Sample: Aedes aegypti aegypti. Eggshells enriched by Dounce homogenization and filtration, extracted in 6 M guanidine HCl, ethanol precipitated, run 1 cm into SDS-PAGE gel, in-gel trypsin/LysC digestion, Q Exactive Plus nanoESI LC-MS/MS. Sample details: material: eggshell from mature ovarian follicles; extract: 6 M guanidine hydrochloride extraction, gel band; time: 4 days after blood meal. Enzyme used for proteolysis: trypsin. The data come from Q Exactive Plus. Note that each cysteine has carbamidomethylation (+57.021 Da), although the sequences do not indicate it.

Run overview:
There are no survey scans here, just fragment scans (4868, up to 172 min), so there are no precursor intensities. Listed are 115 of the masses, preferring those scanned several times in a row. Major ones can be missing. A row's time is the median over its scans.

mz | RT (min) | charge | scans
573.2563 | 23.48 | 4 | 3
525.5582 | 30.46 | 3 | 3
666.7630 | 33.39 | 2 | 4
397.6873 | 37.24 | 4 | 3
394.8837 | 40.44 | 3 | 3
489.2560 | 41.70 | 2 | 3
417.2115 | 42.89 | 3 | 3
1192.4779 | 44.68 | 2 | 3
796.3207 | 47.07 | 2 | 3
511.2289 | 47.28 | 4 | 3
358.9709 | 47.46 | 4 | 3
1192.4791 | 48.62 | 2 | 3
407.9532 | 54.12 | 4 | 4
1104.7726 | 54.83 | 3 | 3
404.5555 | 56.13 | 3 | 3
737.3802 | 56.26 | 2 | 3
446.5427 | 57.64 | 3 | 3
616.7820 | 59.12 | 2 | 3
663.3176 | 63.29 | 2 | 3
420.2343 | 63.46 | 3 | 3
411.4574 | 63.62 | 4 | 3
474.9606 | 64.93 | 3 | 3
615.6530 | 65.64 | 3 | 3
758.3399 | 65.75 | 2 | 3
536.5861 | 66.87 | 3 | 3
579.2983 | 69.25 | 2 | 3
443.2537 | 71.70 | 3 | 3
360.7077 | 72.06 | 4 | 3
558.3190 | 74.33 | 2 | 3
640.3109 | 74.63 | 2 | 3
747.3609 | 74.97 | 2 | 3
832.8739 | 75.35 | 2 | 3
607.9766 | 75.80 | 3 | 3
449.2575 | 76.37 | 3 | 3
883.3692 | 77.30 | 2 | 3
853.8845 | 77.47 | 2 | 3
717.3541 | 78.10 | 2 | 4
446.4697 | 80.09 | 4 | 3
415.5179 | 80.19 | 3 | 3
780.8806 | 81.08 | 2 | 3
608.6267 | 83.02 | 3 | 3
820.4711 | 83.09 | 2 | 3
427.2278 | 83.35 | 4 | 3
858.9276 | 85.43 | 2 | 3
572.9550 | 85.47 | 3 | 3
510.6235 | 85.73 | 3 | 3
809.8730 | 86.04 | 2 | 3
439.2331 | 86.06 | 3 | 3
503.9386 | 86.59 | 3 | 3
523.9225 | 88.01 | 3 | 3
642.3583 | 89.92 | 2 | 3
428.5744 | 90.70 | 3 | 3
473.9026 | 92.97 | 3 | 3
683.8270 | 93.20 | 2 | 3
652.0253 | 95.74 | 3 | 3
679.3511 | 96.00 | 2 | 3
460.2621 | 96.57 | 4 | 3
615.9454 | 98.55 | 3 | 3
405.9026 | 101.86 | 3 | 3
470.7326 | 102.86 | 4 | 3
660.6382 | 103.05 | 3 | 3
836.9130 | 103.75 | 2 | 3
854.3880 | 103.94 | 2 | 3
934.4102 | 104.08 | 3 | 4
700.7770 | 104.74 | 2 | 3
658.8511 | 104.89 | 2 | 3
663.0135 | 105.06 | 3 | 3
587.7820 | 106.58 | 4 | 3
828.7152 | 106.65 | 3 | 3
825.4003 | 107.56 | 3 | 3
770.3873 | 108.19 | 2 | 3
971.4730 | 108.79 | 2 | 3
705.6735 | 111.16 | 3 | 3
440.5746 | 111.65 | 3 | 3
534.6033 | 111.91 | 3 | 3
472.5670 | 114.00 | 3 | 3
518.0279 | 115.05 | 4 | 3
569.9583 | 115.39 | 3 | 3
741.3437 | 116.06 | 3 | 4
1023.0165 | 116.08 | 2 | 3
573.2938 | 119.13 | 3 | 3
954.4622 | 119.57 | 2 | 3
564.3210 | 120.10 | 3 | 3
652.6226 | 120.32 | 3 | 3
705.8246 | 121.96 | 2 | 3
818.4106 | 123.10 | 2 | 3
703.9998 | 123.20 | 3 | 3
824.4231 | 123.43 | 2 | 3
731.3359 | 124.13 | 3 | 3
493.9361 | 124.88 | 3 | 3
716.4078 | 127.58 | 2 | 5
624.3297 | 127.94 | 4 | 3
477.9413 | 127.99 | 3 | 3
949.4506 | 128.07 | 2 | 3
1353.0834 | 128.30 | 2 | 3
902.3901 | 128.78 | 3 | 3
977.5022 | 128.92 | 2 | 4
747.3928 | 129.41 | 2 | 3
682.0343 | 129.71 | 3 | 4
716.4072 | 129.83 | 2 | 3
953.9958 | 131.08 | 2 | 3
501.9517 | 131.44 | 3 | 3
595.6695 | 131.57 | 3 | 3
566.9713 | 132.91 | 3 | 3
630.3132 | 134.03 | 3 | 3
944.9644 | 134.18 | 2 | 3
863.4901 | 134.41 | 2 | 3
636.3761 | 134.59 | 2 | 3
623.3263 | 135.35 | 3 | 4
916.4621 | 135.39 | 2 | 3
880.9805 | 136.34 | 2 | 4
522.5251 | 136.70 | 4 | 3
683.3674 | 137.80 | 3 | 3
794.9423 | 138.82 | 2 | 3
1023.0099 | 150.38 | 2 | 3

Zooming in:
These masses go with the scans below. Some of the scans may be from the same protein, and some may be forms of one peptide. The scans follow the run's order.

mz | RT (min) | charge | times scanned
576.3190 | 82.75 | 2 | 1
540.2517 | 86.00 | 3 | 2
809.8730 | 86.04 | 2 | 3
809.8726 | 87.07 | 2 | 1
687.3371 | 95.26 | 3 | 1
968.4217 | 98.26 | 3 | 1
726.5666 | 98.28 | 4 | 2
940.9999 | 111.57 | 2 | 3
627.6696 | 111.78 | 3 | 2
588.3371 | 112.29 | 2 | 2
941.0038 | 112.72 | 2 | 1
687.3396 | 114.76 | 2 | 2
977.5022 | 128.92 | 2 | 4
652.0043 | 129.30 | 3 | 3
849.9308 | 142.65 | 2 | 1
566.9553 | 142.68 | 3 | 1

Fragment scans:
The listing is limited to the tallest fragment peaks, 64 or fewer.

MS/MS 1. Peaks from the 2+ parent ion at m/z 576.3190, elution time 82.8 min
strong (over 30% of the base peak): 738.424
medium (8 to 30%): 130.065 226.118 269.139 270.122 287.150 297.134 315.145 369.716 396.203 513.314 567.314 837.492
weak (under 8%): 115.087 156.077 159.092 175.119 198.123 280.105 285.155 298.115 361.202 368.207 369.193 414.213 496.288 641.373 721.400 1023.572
Likeliest peptide: QWVPQPQLR (99%)
Source protein: AAEL006126-PA (AaeL_AAEL006126, Q177I5)
Explained peaks: {"738.424": "y6", "513.314": "y4", "297.134": "b2-H2O", "837.492": "y7", "287.150": "a2", "315.145": "b2", "226.118": "int PQ", "396.203": "b3-H2O", "567.314": "p-H2O++", "369.716": "y6++", "414.213": "b3", "298.115": "b2-NH3", "496.288": "y4-NH3", "175.119": "y1", "641.373": "y5", "721.400": "y6-NH3", "198.123": "int PQ-CO", "361.202": "y6-NH3++", "159.092": "immonium W", "1023.572": "y8"}

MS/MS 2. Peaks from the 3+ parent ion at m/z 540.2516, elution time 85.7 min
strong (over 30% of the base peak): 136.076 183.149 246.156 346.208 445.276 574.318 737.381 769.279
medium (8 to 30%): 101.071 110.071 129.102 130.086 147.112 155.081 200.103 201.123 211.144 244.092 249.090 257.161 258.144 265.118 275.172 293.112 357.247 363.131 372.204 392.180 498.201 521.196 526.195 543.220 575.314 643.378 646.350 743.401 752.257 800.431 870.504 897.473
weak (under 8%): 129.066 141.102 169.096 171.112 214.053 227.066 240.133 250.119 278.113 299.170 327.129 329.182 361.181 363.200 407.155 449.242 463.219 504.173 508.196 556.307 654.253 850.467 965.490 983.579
Likeliest peptide: TM(+15.99)NYQDIYEVAQK (99%)
Source protein: AAEL006126-PA (AaeL_AAEL006126, Q177I5)
Explained peaks: {"136.076": "immonium Y", "737.381": "y6", "445.276": "y4", "346.208": "y3", "574.318": "y5", "769.279": "b6", "526.195": "b4", "293.112": "int YE", "249.090": "b2", "363.131": "b3", "258.144": "y2-NH3", "147.112": "y1", "275.172": "y2", "498.201": "a4", "392.180": "int DIY", "752.257": "b6-NH3", "129.102": "y1-H2O", "257.161": "y2-H2O", "200.103": "int AQ", "521.196": "int NYQD", "101.071": "immonium Q", "130.086": "y1-NH3", "265.118": "int YE-CO", "244.092": "int QD", "654.253": "b5", "299.170": "int VAQ", "329.182": "y3-NH3", "965.490": "y8", "556.307": "y5-H2O", "278.113": "int NY", "171.112": "int VA", "250.119": "int NY-CO", "850.467": "y7", "463.219": "int YEVA", "407.155": "int YQD"}

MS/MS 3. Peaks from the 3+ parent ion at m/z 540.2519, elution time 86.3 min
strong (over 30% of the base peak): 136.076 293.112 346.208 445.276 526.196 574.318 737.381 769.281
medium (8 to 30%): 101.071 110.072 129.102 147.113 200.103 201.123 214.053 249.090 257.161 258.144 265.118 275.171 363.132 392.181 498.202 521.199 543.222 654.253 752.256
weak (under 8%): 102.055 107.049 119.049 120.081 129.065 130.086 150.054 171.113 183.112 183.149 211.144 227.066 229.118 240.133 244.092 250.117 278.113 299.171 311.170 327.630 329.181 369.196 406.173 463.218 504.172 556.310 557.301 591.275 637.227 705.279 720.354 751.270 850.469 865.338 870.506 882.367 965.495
The same precursor as scan 2. The peaks in common include that scan's y1, y2, y3, y4, y5, y6, y7 and y8.
Likeliest peptide: TM(+15.99)NYQDIYEVAQK (99%)
Source protein: AAEL006126-PA (AaeL_AAEL006126, Q177I5)
Explained peaks: {"136.076": "immonium Y", "737.381": "y6", "574.318": "y5", "445.276": "y4", "526.196": "b4", "769.281": "b6", "346.208": "y3", "293.112": "int YE", "363.132": "b3", "249.090": "b2", "258.144": "y2-NH3", "498.202": "a4", "147.113": "y1", "201.123": "int DI-CO", "521.199": "int NYQD", "275.171": "y2", "129.102": "y1-H2O", "257.161": "y2-H2O", "265.118": "int YE-CO", "392.181": "int DIY", "200.103": "int AQ", "101.071": "immonium Q", "752.256": "b6-NH3", "654.253": "b5", "556.310": "y5-H2O", "278.113": "int NY", "463.218": "int YEVA", "299.171": "int VAQ", "130.086": "y1-NH3", "965.495": "y8", "229.118": "int DI", "244.092": "int QD", "369.196": "y6++", "865.338": "b7-NH3", "102.055": "immonium E", "850.469": "y7", "250.117": "int NY-CO", "705.279": "b6-CH4SO", "637.227": "b5-NH3", "720.354": "y6-NH3", "171.113": "int VA", "329.181": "y3-NH3", "406.173": "int NYQ", "882.367": "b7", "751.270": "b6-H2O"}

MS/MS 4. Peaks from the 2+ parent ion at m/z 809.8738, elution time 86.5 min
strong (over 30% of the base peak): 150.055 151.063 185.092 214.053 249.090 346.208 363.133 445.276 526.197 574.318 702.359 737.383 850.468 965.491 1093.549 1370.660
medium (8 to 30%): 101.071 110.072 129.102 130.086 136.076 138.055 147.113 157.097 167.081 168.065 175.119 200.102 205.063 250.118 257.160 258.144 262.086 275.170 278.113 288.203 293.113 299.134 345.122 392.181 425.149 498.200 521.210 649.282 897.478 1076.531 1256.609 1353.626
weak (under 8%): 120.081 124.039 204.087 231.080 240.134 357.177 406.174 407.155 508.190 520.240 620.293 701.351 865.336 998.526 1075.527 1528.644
The same neutral mass as scan 2, at another charge. Recurring here: scan 2's y1, y2, y3, y4, y5, y6, y7 and y8.
Likeliest peptide: TM(+15.99)NYQDIYEVAQK (99%)
Source protein: AAEL006126-PA (AaeL_AAEL006126, Q177I5)
Explained peaks: {"249.090": "b2", "346.208": "y3", "737.383": "y6", "965.491": "y8", "1093.549": "y9", "363.133": "b3", "1370.660": "y11", "445.276": "y4", "574.318": "y5", "526.197": "b4", "850.468": "y7", "185.092": "b2-CH4SO", "147.113": "y1", "136.076": "immonium Y", "1256.609": "y10", "498.200": "a4", "275.170": "y2", "129.102": "y1-H2O", "1076.531": "y9-NH3", "258.144": "y2-NH3", "299.134": "b3-CH4SO", "257.160": "y2-H2O", "250.118": "int NY-CO", "293.113": "int YE", "101.071": "immonium Q", "1353.626": "y11-NH3", "392.181": "int DIY", "200.102": "int AQ", "130.086": "y1-NH3", "262.086": "int M(+15.99)N", "278.113": "int NY", "345.122": "b3-H2O", "425.149": "int M(+15.99)NY", "620.293": "y10-NH3++", "231.080": "b2-H2O", "865.336": "b7-NH3", "406.174": "int NYQ", "508.190": "b4-H2O", "520.240": "int YQDI", "357.177": "int QDI", "407.155": "int YQD"}

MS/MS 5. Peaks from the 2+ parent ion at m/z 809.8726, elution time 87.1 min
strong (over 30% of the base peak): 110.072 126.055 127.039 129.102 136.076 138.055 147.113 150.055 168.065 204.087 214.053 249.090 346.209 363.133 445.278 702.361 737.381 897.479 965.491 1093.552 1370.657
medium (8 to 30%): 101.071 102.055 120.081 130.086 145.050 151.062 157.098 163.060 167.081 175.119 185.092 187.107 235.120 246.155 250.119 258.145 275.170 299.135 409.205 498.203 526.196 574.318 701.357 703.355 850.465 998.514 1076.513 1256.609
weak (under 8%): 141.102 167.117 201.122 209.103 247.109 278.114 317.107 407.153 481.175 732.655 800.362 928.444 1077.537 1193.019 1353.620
Same neutral mass as scan 2, in a different charge state. The peaks in common include scan 2's y1, y2, y3, y4, y5, y6, y7 and y8.
Likeliest peptide: TM(+15.99)NYQDIYEVAQK (99%)
Source protein: AAEL006126-PA (AaeL_AAEL006126, Q177I5)
Explained peaks: {"249.090": "b2", "136.076": "immonium Y", "346.209": "y3", "965.491": "y8", "737.381": "y6", "1370.657": "y11", "363.133": "b3", "147.113": "y1", "129.102": "y1-H2O", "445.278": "y4", "1093.552": "y9", "185.092": "b2-CH4SO", "258.145": "y2-NH3", "850.465": "y7", "1256.609": "y10", "574.318": "y5", "275.170": "y2", "101.071": "immonium Q", "130.086": "y1-NH3", "299.135": "b3-CH4SO", "498.203": "a4", "526.196": "b4", "102.055": "immonium E", "1353.620": "y11-NH3", "407.153": "int YQD"}

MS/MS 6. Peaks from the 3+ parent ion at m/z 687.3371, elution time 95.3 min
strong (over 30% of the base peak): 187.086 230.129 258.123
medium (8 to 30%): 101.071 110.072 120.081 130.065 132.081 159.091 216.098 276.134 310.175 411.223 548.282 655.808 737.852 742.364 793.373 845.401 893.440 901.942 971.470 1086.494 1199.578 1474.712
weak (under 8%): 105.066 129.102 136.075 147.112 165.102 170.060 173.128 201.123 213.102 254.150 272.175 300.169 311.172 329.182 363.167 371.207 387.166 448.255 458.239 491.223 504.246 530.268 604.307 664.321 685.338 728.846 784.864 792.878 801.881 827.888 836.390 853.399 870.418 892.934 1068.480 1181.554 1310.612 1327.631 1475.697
Likeliest peptide: AWLSQFQLDTQGHHTYK (99%)
Source protein: AAEL006126-PA (AaeL_AAEL006126, Q177I5)
Explained peaks: {"258.123": "b2", "230.129": "a2", "845.401": "y14++", "216.098": "int SQ", "1086.494": "y9", "1199.578": "y10", "737.852": "y12++", "276.134": "int QF", "901.942": "y15++", "101.071": "immonium Q", "971.470": "y8", "742.364": "y6", "120.081": "immonium F", "548.282": "y4", "793.373": "y13-NH3++", "110.072": "immonium H", "1474.712": "y12", "411.223": "y3", "159.091": "immonium W", "310.175": "y2", "655.808": "y11-NH3++", "893.440": "y15-H2O++ isotope", "147.112": "y1", "311.172": "int LSQ-H2O", "1310.612": "y11-NH3", "892.934": "y15-H2O++", "329.182": "int LSQ", "371.207": "b3", "1327.631": "y11", "272.175": "int WL-CO", "129.102": "y1-H2O", "836.390": "y14-H2O++", "870.418": "y7", "363.167": "y6-NH3++", "664.321": "y11++", "201.123": "int LS", "685.338": "y5", "136.075": "immonium Y", "801.881": "y13++", "173.128": "int LS-CO", "491.223": "int SQFQ", "728.846": "y12-H2O++", "792.878": "y13-H2O++", "530.268": "y4-H2O", "504.246": "int FQLD", "853.399": "y7-NH3", "1068.480": "y9-H2O", "300.169": "int WL", "458.239": "b4"}

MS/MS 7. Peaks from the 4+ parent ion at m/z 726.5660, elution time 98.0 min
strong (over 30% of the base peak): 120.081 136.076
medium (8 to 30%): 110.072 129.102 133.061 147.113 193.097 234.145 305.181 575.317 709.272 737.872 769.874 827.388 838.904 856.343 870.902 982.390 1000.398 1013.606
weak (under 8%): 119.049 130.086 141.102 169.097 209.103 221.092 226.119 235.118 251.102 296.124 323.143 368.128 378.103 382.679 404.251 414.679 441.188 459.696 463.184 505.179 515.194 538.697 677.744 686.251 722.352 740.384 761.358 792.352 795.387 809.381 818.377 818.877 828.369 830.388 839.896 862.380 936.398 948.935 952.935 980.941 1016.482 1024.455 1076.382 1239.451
Likeliest peptide: M(+15.99)GYHFGFSGYSDFRPNTNSM(+15.99)GNVASK (99%)
Source protein: AAEL006126-PA (AaeL_AAEL006126, Q177I5)
Explained peaks: {"136.076": "immonium Y", "120.081": "immonium F", "870.902": "y16++", "110.072": "immonium H", "1000.398": "b9", "838.904": "y16-CH4SO++", "769.874": "y14++", "234.145": "y2", "575.317": "y6", "305.181": "y3", "737.872": "y14-CH4SO++", "129.102": "y1-H2O", "827.388": "y15++", "147.113": "y1", "982.390": "b9-H2O", "709.272": "b6", "856.343": "b7", "193.097": "int GY-CO", "368.128": "b3", "809.381": "y8", "862.380": "y16-NH3++", "722.352": "y7", "936.398": "b9-CH4SO", "980.941": "y18++", "505.179": "b4", "818.877": "y15-NH3++", "251.102": "int YS", "795.387": "y15-CH4SO++", "792.352": "y8-NH3", "130.086": "y1-NH3", "404.251": "y4", "761.358": "y14-NH3++", "463.184": "b8-H2O++", "441.188": "b4-CH4SO", "818.377": "y15-H2O++", "221.092": "int GY"}

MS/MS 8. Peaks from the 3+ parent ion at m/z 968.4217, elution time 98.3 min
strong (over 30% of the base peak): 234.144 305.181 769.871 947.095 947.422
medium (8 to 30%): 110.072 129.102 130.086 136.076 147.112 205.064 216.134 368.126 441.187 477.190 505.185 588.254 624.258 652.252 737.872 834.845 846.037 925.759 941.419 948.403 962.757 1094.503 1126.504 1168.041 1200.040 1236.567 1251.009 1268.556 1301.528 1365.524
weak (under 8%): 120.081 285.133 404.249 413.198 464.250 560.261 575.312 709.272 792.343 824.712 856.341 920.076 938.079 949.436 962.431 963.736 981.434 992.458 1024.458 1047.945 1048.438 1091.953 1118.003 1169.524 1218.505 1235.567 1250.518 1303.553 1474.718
The same neutral mass as scan 7, at another charge and at about the same time. Recurring here: scan 7's b6, b7, y1, y2, y3, y4, y6 and y14++.
Likeliest peptide: M(+15.99)GYHFGFSGYSDFRPNTNSM(+15.99)GNVASK (99%)
Source protein: AAEL006126-PA (AaeL_AAEL006126, Q177I5)
Explained peaks: {"234.144": "y2", "769.871": "y14++", "305.181": "y3", "505.185": "b4", "110.072": "immonium H", "737.872": "y14-CH4SO++", "1126.504": "y21++", "129.102": "y1-H2O", "147.112": "y1", "652.252": "b5", "1365.524": "b12", "368.126": "b3", "1094.503": "y21-CH4SO++", "136.076": "immonium Y", "1200.040": "y22++", "1168.041": "y22-CH4SO++", "624.258": "a5", "477.190": "a4", "1268.556": "y23++", "1236.567": "y23-CH4SO++", "130.086": "y1-NH3", "441.187": "b4-CH4SO", "205.064": "b2", "588.254": "b5-CH4SO", "216.134": "y2-H2O", "834.845": "b14++", "1048.438": "b18++ isotope", "404.249": "y4", "792.343": "b7-CH4SO", "285.133": "int HF", "1235.567": "y12", "856.341": "b7", "575.312": "y6", "1047.945": "b18++", "709.272": "b6", "120.081": "immonium F"}

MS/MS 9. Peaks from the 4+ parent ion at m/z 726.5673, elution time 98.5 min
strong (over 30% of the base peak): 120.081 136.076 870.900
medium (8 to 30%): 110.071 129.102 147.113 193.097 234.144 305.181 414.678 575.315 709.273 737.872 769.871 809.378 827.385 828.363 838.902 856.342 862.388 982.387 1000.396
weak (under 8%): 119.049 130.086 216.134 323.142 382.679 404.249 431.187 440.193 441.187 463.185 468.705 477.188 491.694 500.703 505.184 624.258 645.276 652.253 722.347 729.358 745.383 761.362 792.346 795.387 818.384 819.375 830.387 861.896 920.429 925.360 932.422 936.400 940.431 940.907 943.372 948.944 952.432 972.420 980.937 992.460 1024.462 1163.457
Same neutral mass as scan 8, in a different charge state and at about the same time. Shared peaks include scan 8's b6, b7, y1, y2, y3, y4, y6 and y14++.
Likeliest peptide: M(+15.99)GYHFGFSGYSDFRPNTNSM(+15.99)GNVASK (99%)
Source protein: AAEL006126-PA (AaeL_AAEL006126, Q177I5)
Explained peaks: {"136.076": "immonium Y", "870.900": "y16++", "120.081": "immonium F", "1000.396": "b9", "769.871": "y14++", "838.902": "y16-CH4SO++", "234.144": "y2", "305.181": "y3", "575.315": "y6", "737.872": "y14-CH4SO++", "856.342": "b7", "827.385": "y15++", "862.388": "y16-NH3++", "147.113": "y1", "982.387": "b9-H2O", "709.273": "b6", "129.102": "y1-H2O", "110.071": "immonium H", "809.378": "y8", "795.387": "y15-CH4SO++", "505.184": "b4", "980.937": "y18++", "952.432": "y17++", "463.185": "b8-H2O++", "722.347": "y7", "943.372": "b8", "652.253": "b5", "972.420": "y18-NH3++", "948.944": "y18-CH4SO++", "761.362": "y14-NH3++", "792.346": "y8-NH3", "1024.462": "y10", "130.086": "y1-NH3", "936.400": "b9-CH4SO", "920.429": "y17-CH4SO++", "216.134": "y2-H2O", "745.383": "y8-CH4SO", "491.694": "b9-H2O++", "441.187": "b4-CH4SO", "861.896": "y16-H2O++", "645.276": "b6-CH4SO", "925.360": "b8-H2O", "404.249": "y4", "818.384": "y15-H2O++", "500.703": "b9++", "624.258": "a5", "1163.457": "b10", "477.188": "a4"}

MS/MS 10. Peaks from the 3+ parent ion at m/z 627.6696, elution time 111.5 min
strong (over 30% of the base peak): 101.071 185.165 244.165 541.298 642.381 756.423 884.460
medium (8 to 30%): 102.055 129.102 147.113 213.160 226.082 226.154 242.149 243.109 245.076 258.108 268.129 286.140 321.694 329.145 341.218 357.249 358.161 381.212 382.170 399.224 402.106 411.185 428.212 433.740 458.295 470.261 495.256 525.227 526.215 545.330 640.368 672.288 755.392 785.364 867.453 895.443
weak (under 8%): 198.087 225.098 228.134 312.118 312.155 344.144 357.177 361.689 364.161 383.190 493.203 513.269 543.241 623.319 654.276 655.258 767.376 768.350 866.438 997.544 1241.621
Likeliest peptide: LVQEAVDELQNPSTLPK (99%)
Source protein: AAEL006126-PA (AaeL_AAEL006126, Q177I5)
Explained peaks: {"642.381": "y6", "244.165": "y2", "756.423": "y7", "185.165": "a2", "884.460": "y16++", "101.071": "immonium Q", "541.298": "b5", "245.076": "int DE", "329.145": "int QEA", "321.694": "y6++", "867.453": "y8-NH3", "258.108": "int QE", "213.160": "b2", "640.368": "b6", "755.392": "b7", "243.109": "int QN", "428.212": "int VQEA", "341.218": "b3", "357.249": "y3", "102.055": "immonium E", "286.140": "int AVD", "226.154": "y2-H2O", "470.261": "b4", "545.330": "y5", "129.102": "y1-H2O", "147.113": "y1", "399.224": "int PSTL", "458.295": "y4", "358.161": "int DEL", "433.740": "y8-H2O++", "242.149": "int LQ", "228.134": "int VQ", "344.144": "int VDE", "357.177": "int VQE"}

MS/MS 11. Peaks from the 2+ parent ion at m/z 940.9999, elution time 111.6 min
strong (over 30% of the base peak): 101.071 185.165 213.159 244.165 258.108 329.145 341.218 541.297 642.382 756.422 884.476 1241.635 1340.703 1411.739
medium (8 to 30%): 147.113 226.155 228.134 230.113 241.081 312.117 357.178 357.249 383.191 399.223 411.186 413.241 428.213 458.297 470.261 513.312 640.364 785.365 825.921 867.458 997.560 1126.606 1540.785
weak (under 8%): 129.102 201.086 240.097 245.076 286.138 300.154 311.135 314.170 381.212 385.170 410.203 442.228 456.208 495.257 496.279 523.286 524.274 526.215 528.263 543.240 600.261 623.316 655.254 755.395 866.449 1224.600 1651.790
The same neutral mass as scan 10, at another charge and at about the same time. The peaks in common include that scan's b6, b7, y1, y2, y3, y4, y6 and y7.
Likeliest peptide: LVQEAVDELQNPSTLPK (99%)
Source protein: AAEL006126-PA (AaeL_AAEL006126, Q177I5)
Explained peaks: {"244.165": "y2", "1241.635": "y11", "642.382": "y6", "329.145": "int QEA", "185.165": "a2", "1340.703": "y12", "258.108": "int QE", "341.218": "b3", "756.422": "y7", "101.071": "immonium Q", "884.476": "y8", "541.297": "b5", "1411.739": "y13", "213.159": "b2", "997.560": "y9", "1126.606": "y10", "470.261": "b4", "357.249": "y3", "428.213": "int VQEA", "1540.785": "y14", "226.155": "y2-H2O", "228.134": "int VQ", "357.178": "int VQE", "825.921": "y15-H2O++", "640.364": "b6", "867.458": "y8-NH3", "458.297": "y4", "147.113": "y1", "230.113": "int QE-CO", "399.223": "int PSTL", "311.135": "int QEA-H2O", "129.102": "y1-H2O", "755.395": "b7", "201.086": "int EA", "496.279": "int PSTLP", "1224.600": "y11-NH3", "286.138": "int AVD", "524.274": "b5-NH3", "300.154": "int EAV", "245.076": "int DE", "240.097": "int QE-H2O", "523.286": "b5-H2O"}

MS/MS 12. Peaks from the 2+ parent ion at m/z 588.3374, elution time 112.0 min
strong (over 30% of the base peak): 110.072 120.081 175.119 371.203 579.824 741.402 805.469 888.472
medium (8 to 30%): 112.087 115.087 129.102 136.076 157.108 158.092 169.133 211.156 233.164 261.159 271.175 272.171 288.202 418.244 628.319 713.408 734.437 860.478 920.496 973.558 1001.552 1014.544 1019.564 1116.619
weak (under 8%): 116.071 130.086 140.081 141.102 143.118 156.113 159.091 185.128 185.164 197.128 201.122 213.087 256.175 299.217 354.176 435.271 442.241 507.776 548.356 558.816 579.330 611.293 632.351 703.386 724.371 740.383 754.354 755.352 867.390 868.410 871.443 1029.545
Likeliest peptide: RVDAWIFIR (99%)
Source protein: AAEL006126-PA (AaeL_AAEL006126, Q177I5)
Explained peaks: {"579.824": "p-NH3++", "175.119": "y1", "120.081": "immonium F", "371.203": "b3", "805.469": "y6", "741.402": "b6", "888.472": "b7", "628.319": "b5", "920.496": "y7", "1019.564": "y8", "233.164": "int IF-CO", "973.558": "a8", "271.175": "y2-NH3", "157.108": "y1-H2O", "1001.552": "b8", "418.244": "y3-NH3", "112.087": "immonium R-NH3", "288.202": "y2", "261.159": "int IF", "713.408": "a6", "158.092": "y1-NH3", "860.478": "a7", "734.437": "y5", "871.443": "b7-NH3", "724.371": "b6-NH3", "354.176": "b3-NH3", "442.241": "b4", "435.271": "y3", "256.175": "b2", "579.330": "p-H2O++", "159.091": "immonium W", "611.293": "b5-NH3", "548.356": "y4"}

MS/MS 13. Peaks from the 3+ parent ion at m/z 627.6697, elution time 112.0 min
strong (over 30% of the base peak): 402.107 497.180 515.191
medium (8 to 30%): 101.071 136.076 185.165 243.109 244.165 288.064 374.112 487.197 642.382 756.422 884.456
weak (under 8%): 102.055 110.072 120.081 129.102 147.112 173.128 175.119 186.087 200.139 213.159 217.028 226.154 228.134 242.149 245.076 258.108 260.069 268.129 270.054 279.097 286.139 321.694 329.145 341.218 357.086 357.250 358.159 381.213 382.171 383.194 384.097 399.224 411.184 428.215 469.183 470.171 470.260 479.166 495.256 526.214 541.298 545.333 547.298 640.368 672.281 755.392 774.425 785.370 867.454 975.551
Same precursor as scan 10. Shared peaks include scan 10's y1, y2, y3, y5, y6, y6++, y7 and y16++.
Likeliest peptide: LVQEAVDELQNPSTLPK (99%)
Source protein: AAEL006126-PA (AaeL_AAEL006126, Q177I5)
Explained peaks: {"642.382": "y6", "244.165": "y2", "756.422": "y7", "185.165": "a2", "101.071": "immonium Q", "884.456": "y16++", "541.298": "b5", "321.694": "y6++", "213.159": "b2", "329.145": "int QEA", "129.102": "y1-H2O", "640.368": "b6", "341.218": "b3", "147.112": "y1", "867.454": "y8-NH3", "102.055": "immonium E", "470.260": "b4", "357.250": "y3", "755.392": "b7", "226.154": "y2-H2O", "286.139": "int AVD", "428.215": "int VQEA", "545.333": "y5", "399.224": "int PSTL", "358.159": "int DEL"}

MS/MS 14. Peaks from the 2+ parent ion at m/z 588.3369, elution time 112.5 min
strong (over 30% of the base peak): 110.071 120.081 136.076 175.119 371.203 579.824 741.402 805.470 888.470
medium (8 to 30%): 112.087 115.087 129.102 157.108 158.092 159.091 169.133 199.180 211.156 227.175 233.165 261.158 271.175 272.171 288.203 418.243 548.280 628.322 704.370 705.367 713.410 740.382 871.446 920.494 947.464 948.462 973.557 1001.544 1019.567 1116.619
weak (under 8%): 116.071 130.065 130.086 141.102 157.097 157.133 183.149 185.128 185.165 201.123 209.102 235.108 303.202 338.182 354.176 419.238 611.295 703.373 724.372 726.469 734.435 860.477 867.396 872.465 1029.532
Same precursor as scan 12. Recurring here: that scan's b6, b7, y1, y2, y5, y6, y7 and y8.
Likeliest peptide: RVDAWIFIR (99%)
Source protein: AAEL006126-PA (AaeL_AAEL006126, Q177I5)
Explained peaks: {"579.824": "p-NH3++", "175.119": "y1", "120.081": "immonium F", "805.470": "y6", "371.203": "b3", "888.470": "b7", "741.402": "b6", "1019.567": "y8", "920.494": "y7", "628.322": "b5", "271.175": "y2-NH3", "233.165": "int IF-CO", "159.091": "immonium W", "418.243": "y3-NH3", "157.108": "y1-H2O", "112.087": "immonium R-NH3", "288.203": "y2", "158.092": "y1-NH3", "713.410": "a6", "871.446": "b7-NH3", "261.158": "int IF", "724.372": "b6-NH3", "860.477": "a7", "734.435": "y5", "611.295": "b5-NH3", "354.176": "b3-NH3"}

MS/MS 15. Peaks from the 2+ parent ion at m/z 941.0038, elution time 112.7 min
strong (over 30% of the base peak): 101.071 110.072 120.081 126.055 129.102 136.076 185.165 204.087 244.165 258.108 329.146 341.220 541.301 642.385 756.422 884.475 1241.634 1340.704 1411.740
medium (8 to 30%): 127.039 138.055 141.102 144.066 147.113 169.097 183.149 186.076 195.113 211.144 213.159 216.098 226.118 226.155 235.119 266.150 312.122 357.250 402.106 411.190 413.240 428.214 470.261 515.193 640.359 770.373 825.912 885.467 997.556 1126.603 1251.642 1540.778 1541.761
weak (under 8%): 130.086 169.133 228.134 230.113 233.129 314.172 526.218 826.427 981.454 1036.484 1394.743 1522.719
Same neutral mass as scan 13, in a different charge state. Shared peaks include scan 13's b4, b5, b6, y1, y2, y3, y6 and y7.
Likeliest peptide: LVQEAVDELQNPSTLPK (99%)
Source protein: AAEL006126-PA (AaeL_AAEL006126, Q177I5)
Explained peaks: {"1241.634": "y11", "244.165": "y2", "642.385": "y6", "1340.704": "y12", "756.422": "y7", "258.108": "int QE", "101.071": "immonium Q", "329.146": "int QEA", "185.165": "a2", "1411.740": "y13", "341.220": "b3", "129.102": "y1-H2O", "541.301": "b5", "884.475": "y8", "997.556": "y9", "470.261": "b4", "213.159": "b2", "357.250": "y3", "1126.603": "y10", "147.113": "y1", "428.214": "int VQEA", "1540.778": "y14", "211.144": "int LP", "640.359": "b6", "825.912": "y15-H2O++", "226.155": "y2-H2O", "183.149": "int LP-CO", "230.113": "int QE-CO", "228.134": "int VQ", "826.427": "y15-NH3++", "130.086": "y1-NH3"}

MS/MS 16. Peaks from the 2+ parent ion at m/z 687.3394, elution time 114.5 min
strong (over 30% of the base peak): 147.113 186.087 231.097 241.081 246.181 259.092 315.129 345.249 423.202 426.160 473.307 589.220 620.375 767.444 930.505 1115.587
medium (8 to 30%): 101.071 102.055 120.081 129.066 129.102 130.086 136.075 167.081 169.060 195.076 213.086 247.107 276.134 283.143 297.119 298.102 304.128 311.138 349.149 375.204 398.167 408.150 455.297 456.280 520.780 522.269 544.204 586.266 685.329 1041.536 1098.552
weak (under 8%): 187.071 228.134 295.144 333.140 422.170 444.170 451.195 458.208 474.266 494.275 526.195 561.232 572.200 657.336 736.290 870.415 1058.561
Likeliest peptide: EEGQYFFQVVK (99%)
Source protein: AAEL006126-PA (AaeL_AAEL006126, Q177I5)
Explained peaks: {"930.505": "y7", "767.444": "y6", "186.087": "int GQ", "620.375": "y5", "241.081": "b2-H2O", "231.097": "a2", "315.129": "int EGQ", "147.113": "y1", "246.181": "y2", "1115.587": "y9", "426.160": "b4-H2O", "345.249": "y3", "423.202": "int FFQ", "473.307": "y4", "259.092": "b2", "589.220": "b5-H2O", "120.081": "immonium F", "297.119": "int EGQ-H2O", "130.086": "y1-NH3", "276.134": "int FQ", "522.269": "int FFQV", "102.055": "a1", "375.204": "int FQV", "298.102": "b3-H2O", "101.071": "immonium Q", "129.102": "y1-H2O", "136.075": "immonium Y", "586.266": "int QYFF", "311.138": "int YF", "169.060": "int EG-H2O", "456.280": "y4-NH3", "283.143": "int YF-CO", "349.149": "int GQY", "1098.552": "y9-NH3", "455.297": "y4-H2O", "1041.536": "y8-NH3", "228.134": "int QV", "736.290": "b6-H2O", "295.144": "int FF", "444.170": "b4", "458.208": "int YFF", "187.071": "int EG", "1058.561": "y8"}

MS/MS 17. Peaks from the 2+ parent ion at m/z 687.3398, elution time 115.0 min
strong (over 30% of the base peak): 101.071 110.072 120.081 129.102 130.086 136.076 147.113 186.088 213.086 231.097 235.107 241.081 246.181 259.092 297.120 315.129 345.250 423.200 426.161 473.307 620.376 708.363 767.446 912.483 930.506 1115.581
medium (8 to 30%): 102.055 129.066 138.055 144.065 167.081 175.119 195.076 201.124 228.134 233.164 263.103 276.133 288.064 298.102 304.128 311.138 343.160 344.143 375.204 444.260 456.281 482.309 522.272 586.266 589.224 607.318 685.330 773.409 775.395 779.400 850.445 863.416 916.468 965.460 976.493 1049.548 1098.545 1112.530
The same precursor as scan 16. The peaks in common include scan 16's y1, y2, y3, y4, y5, y6, y7 and y9.
Likeliest peptide: EEGQYFFQVVK (99%)
Source protein: AAEL006126-PA (AaeL_AAEL006126, Q177I5)
Explained peaks: {"930.506": "y7", "120.081": "immonium F", "767.446": "y6", "186.088": "int GQ", "620.376": "y5", "241.081": "b2-H2O", "231.097": "a2", "315.129": "int EGQ", "147.113": "y1", "136.076": "immonium Y", "426.161": "b4-H2O", "1115.581": "y9", "246.181": "y2", "130.086": "y1-NH3", "259.092": "b2", "345.250": "y3", "423.200": "int FFQ", "101.071": "immonium Q", "129.102": "y1-H2O", "473.307": "y4", "297.120": "int EGQ-H2O", "276.133": "int FQ", "522.272": "int FFQV", "589.224": "b5-H2O", "102.055": "a1", "228.134": "int QV", "298.102": "b3-H2O", "375.204": "int FQV", "586.266": "int QYFF", "311.138": "int YF", "456.281": "y4-NH3"}

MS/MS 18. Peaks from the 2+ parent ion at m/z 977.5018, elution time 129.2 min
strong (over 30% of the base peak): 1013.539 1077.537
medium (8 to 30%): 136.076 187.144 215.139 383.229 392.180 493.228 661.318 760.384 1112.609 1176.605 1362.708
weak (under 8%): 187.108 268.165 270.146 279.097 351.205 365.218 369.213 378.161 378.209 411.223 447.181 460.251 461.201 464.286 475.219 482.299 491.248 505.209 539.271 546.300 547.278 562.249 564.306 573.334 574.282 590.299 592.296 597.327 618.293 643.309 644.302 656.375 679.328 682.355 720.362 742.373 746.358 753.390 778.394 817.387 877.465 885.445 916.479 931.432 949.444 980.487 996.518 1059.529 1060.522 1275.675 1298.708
Likeliest peptide: TLYDVSVVPPYM(+15.99)IQANK (99%)
Source protein: AAEL006126-PA (AaeL_AAEL006126, Q177I5)
Explained peaks: {"1077.537": "y9", "1013.539": "y9-CH4SO", "215.139": "b2", "1176.605": "y10", "493.228": "b4", "187.144": "a2", "661.318": "b6-H2O", "383.229": "int SVVP", "1112.609": "y10-CH4SO", "1362.708": "y12", "760.384": "b7-H2O", "136.076": "immonium Y", "392.180": "int LYD", "592.296": "b5", "279.097": "int YD", "746.358": "int PPYM(+15.99)IQ", "574.282": "b5-H2O", "475.219": "b4-H2O", "564.306": "a5", "980.487": "y8", "679.328": "b6", "778.394": "b7", "1298.708": "y12-CH4SO", "618.293": "int PPYM(+15.99)I", "460.251": "y4", "187.108": "int VS", "573.334": "y5", "505.209": "int PPYM(+15.99)", "1275.675": "y11", "491.248": "int LYDV", "656.375": "y6-CH4SO", "720.362": "y6", "539.271": "y9++", "877.465": "b8"}

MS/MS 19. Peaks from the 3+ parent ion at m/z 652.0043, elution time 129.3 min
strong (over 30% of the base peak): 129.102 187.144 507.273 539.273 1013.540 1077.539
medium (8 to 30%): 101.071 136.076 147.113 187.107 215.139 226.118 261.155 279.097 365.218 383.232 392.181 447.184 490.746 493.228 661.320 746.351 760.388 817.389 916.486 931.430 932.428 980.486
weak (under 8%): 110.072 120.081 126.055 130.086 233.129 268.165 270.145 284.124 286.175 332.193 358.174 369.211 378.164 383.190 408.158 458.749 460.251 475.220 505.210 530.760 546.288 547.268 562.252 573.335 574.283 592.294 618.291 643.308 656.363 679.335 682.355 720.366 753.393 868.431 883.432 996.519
The same neutral mass as scan 18, at another charge and at about the same time. The peaks in common include that scan's b5, b6, y4, y5, y6, y8, y9 and y9++.
Likeliest peptide: TLYDVSVVPPYM(+15.99)IQANK (99%)
Source protein: AAEL006126-PA (AaeL_AAEL006126, Q177I5)
Explained peaks: {"539.273": "y9++", "187.144": "a2", "1077.539": "y9", "1013.540": "y9-CH4SO", "507.273": "y9-CH4SO++", "129.102": "y1-H2O", "215.139": "b2", "136.076": "immonium Y", "980.486": "y8", "661.320": "b6-H2O", "916.486": "y8-CH4SO", "490.746": "y8++", "493.228": "b4", "147.113": "y1", "279.097": "int YD", "261.155": "y2", "760.388": "b7-H2O", "746.351": "int PPYM(+15.99)IQ", "187.107": "int VS", "392.181": "int LYD", "101.071": "immonium Q", "505.210": "int PPYM(+15.99)", "592.294": "b5", "458.749": "y8-CH4SO++", "720.366": "y6", "679.335": "b6", "618.291": "int PPYM(+15.99)I", "460.251": "y4", "475.220": "b4-H2O", "130.086": "y1-NH3", "268.165": "int VSV-H2O", "378.164": "int YDV", "332.193": "y3", "573.335": "y5", "883.432": "y7", "574.283": "b5-H2O", "286.175": "int VSV", "530.760": "y9-NH3++", "408.158": "int PYM(+15.99)", "358.174": "int PPY"}

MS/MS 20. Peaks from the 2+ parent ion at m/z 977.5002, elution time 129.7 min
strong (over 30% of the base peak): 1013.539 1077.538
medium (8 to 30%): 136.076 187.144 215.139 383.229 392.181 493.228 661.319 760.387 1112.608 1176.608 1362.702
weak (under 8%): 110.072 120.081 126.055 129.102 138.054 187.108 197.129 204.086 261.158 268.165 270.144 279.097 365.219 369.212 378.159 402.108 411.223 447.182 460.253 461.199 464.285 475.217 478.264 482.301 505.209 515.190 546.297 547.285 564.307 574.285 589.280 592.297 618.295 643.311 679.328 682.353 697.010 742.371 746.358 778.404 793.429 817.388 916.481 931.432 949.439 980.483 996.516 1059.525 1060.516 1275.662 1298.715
Same precursor as scan 18. Recurring here: that scan's b6, b7, y4, y8, y9, y10, y11 and y12.
Likeliest peptide: TLYDVSVVPPYM(+15.99)IQANK (99%)
Source protein: AAEL006126-PA (AaeL_AAEL006126, Q177I5)
Explained peaks: {"1077.538": "y9", "1013.539": "y9-CH4SO", "215.139": "b2", "493.228": "b4", "1176.608": "y10", "187.144": "a2", "661.319": "b6-H2O", "136.076": "immonium Y", "1112.608": "y10-CH4SO", "383.229": "int SVVP", "760.387": "b7-H2O", "392.181": "int LYD", "1362.702": "y12", "592.297": "b5", "279.097": "int YD", "1060.516": "y9-NH3", "574.285": "b5-H2O", "1298.715": "y12-CH4SO", "916.481": "y8-CH4SO", "980.483": "y8", "618.295": "int PPYM(+15.99)I", "475.217": "b4-H2O", "679.328": "b6", "778.404": "b7", "187.108": "int VS", "460.253": "y4", "129.102": "y1-H2O", "505.209": "int PPYM(+15.99)", "197.129": "b2-H2O", "261.158": "y2", "1275.662": "y11"}

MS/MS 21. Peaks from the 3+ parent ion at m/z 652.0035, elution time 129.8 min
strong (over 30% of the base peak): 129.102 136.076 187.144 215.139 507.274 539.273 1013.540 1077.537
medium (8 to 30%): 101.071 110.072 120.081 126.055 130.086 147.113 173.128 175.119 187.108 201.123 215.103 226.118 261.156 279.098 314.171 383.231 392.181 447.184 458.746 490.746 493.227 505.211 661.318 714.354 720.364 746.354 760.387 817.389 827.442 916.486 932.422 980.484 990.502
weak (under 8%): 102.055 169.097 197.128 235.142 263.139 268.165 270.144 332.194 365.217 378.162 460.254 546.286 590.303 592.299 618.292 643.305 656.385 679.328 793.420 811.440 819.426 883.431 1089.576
Same neutral mass as scan 18, at another charge. The peaks in common include that scan's b4, b5, b6, y4, y6, y8, y9 and y9++.
Likeliest peptide: TLYDVSVVPPYM(+15.99)IQANK (99%)
Source protein: AAEL006126-PA (AaeL_AAEL006126, Q177I5)
Explained peaks: {"539.273": "y9++", "187.144": "a2", "136.076": "immonium Y", "1077.537": "y9", "129.102": "y1-H2O", "1013.540": "y9-CH4SO", "215.139": "b2", "507.274": "y9-CH4SO++", "661.318": "b6-H2O", "187.108": "int VS", "980.484": "y8", "215.103": "int DV", "916.486": "y8-CH4SO", "490.746": "y8++", "147.113": "y1", "383.231": "int SVVP", "392.181": "int LYD", "493.227": "b4", "746.354": "int PPYM(+15.99)IQ", "279.098": "int YD", "130.086": "y1-NH3", "261.156": "y2", "760.387": "b7-H2O", "458.746": "y8-CH4SO++", "101.071": "immonium Q", "720.364": "y6", "505.211": "int PPYM(+15.99)", "618.292": "int PPYM(+15.99)I", "332.194": "y3", "883.431": "y7", "378.162": "int YDV", "460.254": "y4", "197.128": "b2-H2O", "592.299": "b5", "679.328": "b6", "169.097": "int VS-H2O"}

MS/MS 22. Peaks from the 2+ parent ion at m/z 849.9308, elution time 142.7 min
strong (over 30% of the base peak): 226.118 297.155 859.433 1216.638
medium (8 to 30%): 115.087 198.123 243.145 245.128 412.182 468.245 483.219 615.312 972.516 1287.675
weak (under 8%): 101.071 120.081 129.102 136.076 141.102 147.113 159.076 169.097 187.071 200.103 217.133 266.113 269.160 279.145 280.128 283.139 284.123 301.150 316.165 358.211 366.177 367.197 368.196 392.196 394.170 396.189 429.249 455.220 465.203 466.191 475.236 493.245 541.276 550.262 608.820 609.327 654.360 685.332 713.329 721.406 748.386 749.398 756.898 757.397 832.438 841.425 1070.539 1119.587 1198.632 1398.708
Likeliest peptide: DAPQAPFLPFFTGYK (99%)
Source protein: AAEL006126-PA (AaeL_AAEL006126, Q177I5)
Explained peaks: {"226.118": "int PQ", "1216.638": "y10", "297.155": "int APQ", "859.433": "y7", "1287.675": "y11", "412.182": "b4", "483.219": "b5", "245.128": "int PF", "198.123": "int PQ-CO", "972.516": "y8", "468.245": "y4", "615.312": "y5", "358.211": "int PFL", "749.398": "int PFLPFF", "1119.587": "y9", "120.081": "immonium F", "713.329": "int PFFTGY", "394.170": "b4-H2O", "217.133": "int PF-CO", "367.197": "y3", "136.076": "immonium Y", "392.196": "int PFF", "284.123": "b3", "159.076": "a2", "757.397": "y13++ isotope", "147.113": "y1", "756.898": "y13++", "466.191": "b5-NH3", "101.071": "immonium Q", "748.386": "y13-NH3++", "493.245": "int PFFT", "654.360": "int PQAPFL", "169.097": "int AP", "200.103": "int QA", "396.189": "int FFT", "1398.708": "y12-NH3", "609.327": "y10++ isotope", "187.071": "b2", "129.102": "y1-H2O", "316.165": "int APF", "1198.632": "y10-H2O", "266.113": "b3-H2O", "141.102": "int AP-CO", "608.820": "y10++", "550.262": "int PFFTG", "541.276": "int PQAPF", "429.249": "int APFL"}

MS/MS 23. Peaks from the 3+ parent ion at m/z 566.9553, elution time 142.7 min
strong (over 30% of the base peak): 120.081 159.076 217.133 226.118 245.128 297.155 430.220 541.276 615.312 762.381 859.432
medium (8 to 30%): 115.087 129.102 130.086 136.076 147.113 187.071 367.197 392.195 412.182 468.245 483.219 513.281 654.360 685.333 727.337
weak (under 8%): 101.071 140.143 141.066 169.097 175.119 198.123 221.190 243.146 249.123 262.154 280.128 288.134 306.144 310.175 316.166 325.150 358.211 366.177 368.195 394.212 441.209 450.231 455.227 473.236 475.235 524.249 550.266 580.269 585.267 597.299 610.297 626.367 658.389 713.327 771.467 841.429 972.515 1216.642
Same neutral mass as scan 22, at another charge and at about the same time. The peaks in common include that scan's b5, y1, y3, y4, y5, y7, y8 and y10.
Likeliest peptide: DAPQAPFLPFFTGYK (99%)
Source protein: AAEL006126-PA (AaeL_AAEL006126, Q177I5)
Explained peaks: {"859.432": "y7", "297.155": "int APQ", "430.220": "y7++", "226.118": "int PQ", "217.133": "int PF-CO", "615.312": "y5", "762.381": "y6", "541.276": "int PQAPF", "245.128": "int PF", "159.076": "a2", "120.081": "immonium F", "483.219": "b5", "468.245": "y4", "367.197": "y3", "147.113": "y1", "136.076": "immonium Y", "654.360": "int PQAPFL", "129.102": "y1-H2O", "187.071": "b2", "727.337": "b7", "392.195": "int PFF", "412.182": "b4", "130.086": "y1-NH3", "310.175": "y2", "550.266": "int PFFTG", "580.269": "b6", "358.211": "int PFL", "713.327": "int PFFTGY", "368.195": "int APQA", "316.166": "int APF", "841.429": "y7-H2O", "1216.642": "y10", "972.515": "y8", "306.144": "int FTG", "198.123": "int PQ-CO", "597.299": "y5-H2O", "450.231": "y4-H2O", "169.097": "int AP", "101.071": "immonium Q", "455.227": "a5", "288.134": "int FTG-H2O", "249.123": "int FT"}

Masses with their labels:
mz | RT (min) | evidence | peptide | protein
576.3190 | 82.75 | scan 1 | QWVPQPQLR | AAEL006126-PA (Q177I5)
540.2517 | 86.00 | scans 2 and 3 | TM(+15.99)NYQDIYEVAQK | AAEL006126-PA (Q177I5)
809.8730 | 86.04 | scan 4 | TM(+15.99)NYQDIYEVAQK | AAEL006126-PA (Q177I5)
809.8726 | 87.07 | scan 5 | TM(+15.99)NYQDIYEVAQK | AAEL006126-PA (Q177I5)
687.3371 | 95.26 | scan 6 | AWLSQFQLDTQGHHTYK | AAEL006126-PA (Q177I5)
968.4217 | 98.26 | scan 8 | M(+15.99)GYHFGFSGYSDFRPNTNSM(+15.99)GNVASK | AAEL006126-PA (Q177I5)
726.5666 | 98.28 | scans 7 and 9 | M(+15.99)GYHFGFSGYSDFRPNTNSM(+15.99)GNVASK | AAEL006126-PA (Q177I5)
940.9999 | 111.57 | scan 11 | LVQEAVDELQNPSTLPK | AAEL006126-PA (Q177I5)
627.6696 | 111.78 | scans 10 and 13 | LVQEAVDELQNPSTLPK | AAEL006126-PA (Q177I5)
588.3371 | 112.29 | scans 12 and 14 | RVDAWIFIR | AAEL006126-PA (Q177I5)
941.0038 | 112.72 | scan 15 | LVQEAVDELQNPSTLPK | AAEL006126-PA (Q177I5)
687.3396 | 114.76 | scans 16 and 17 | EEGQYFFQVVK | AAEL006126-PA (Q177I5)
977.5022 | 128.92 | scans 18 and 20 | TLYDVSVVPPYM(+15.99)IQANK | AAEL006126-PA (Q177I5)
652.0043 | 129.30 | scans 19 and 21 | TLYDVSVVPPYM(+15.99)IQANK | AAEL006126-PA (Q177I5)
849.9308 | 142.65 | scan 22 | DAPQAPFLPFFTGYK | AAEL006126-PA (Q177I5)
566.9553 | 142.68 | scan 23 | DAPQAPFLPFFTGYK | AAEL006126-PA (Q177I5)

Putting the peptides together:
- Scans 1, 2, 3, 4, 5, 6, 7, 8, 9, 10, 11, 12, 13, 14, 15, 16, 17, 18, 19, 20, 21, 22 and 23: 9 peptides of AAEL006126-PA (AaeL_AAEL006126, Q177I5). These scans cover residues 154-170, 199-235, 246-271, 519-533, 552-568, 584-596 and 617-625 of its 2087 residues.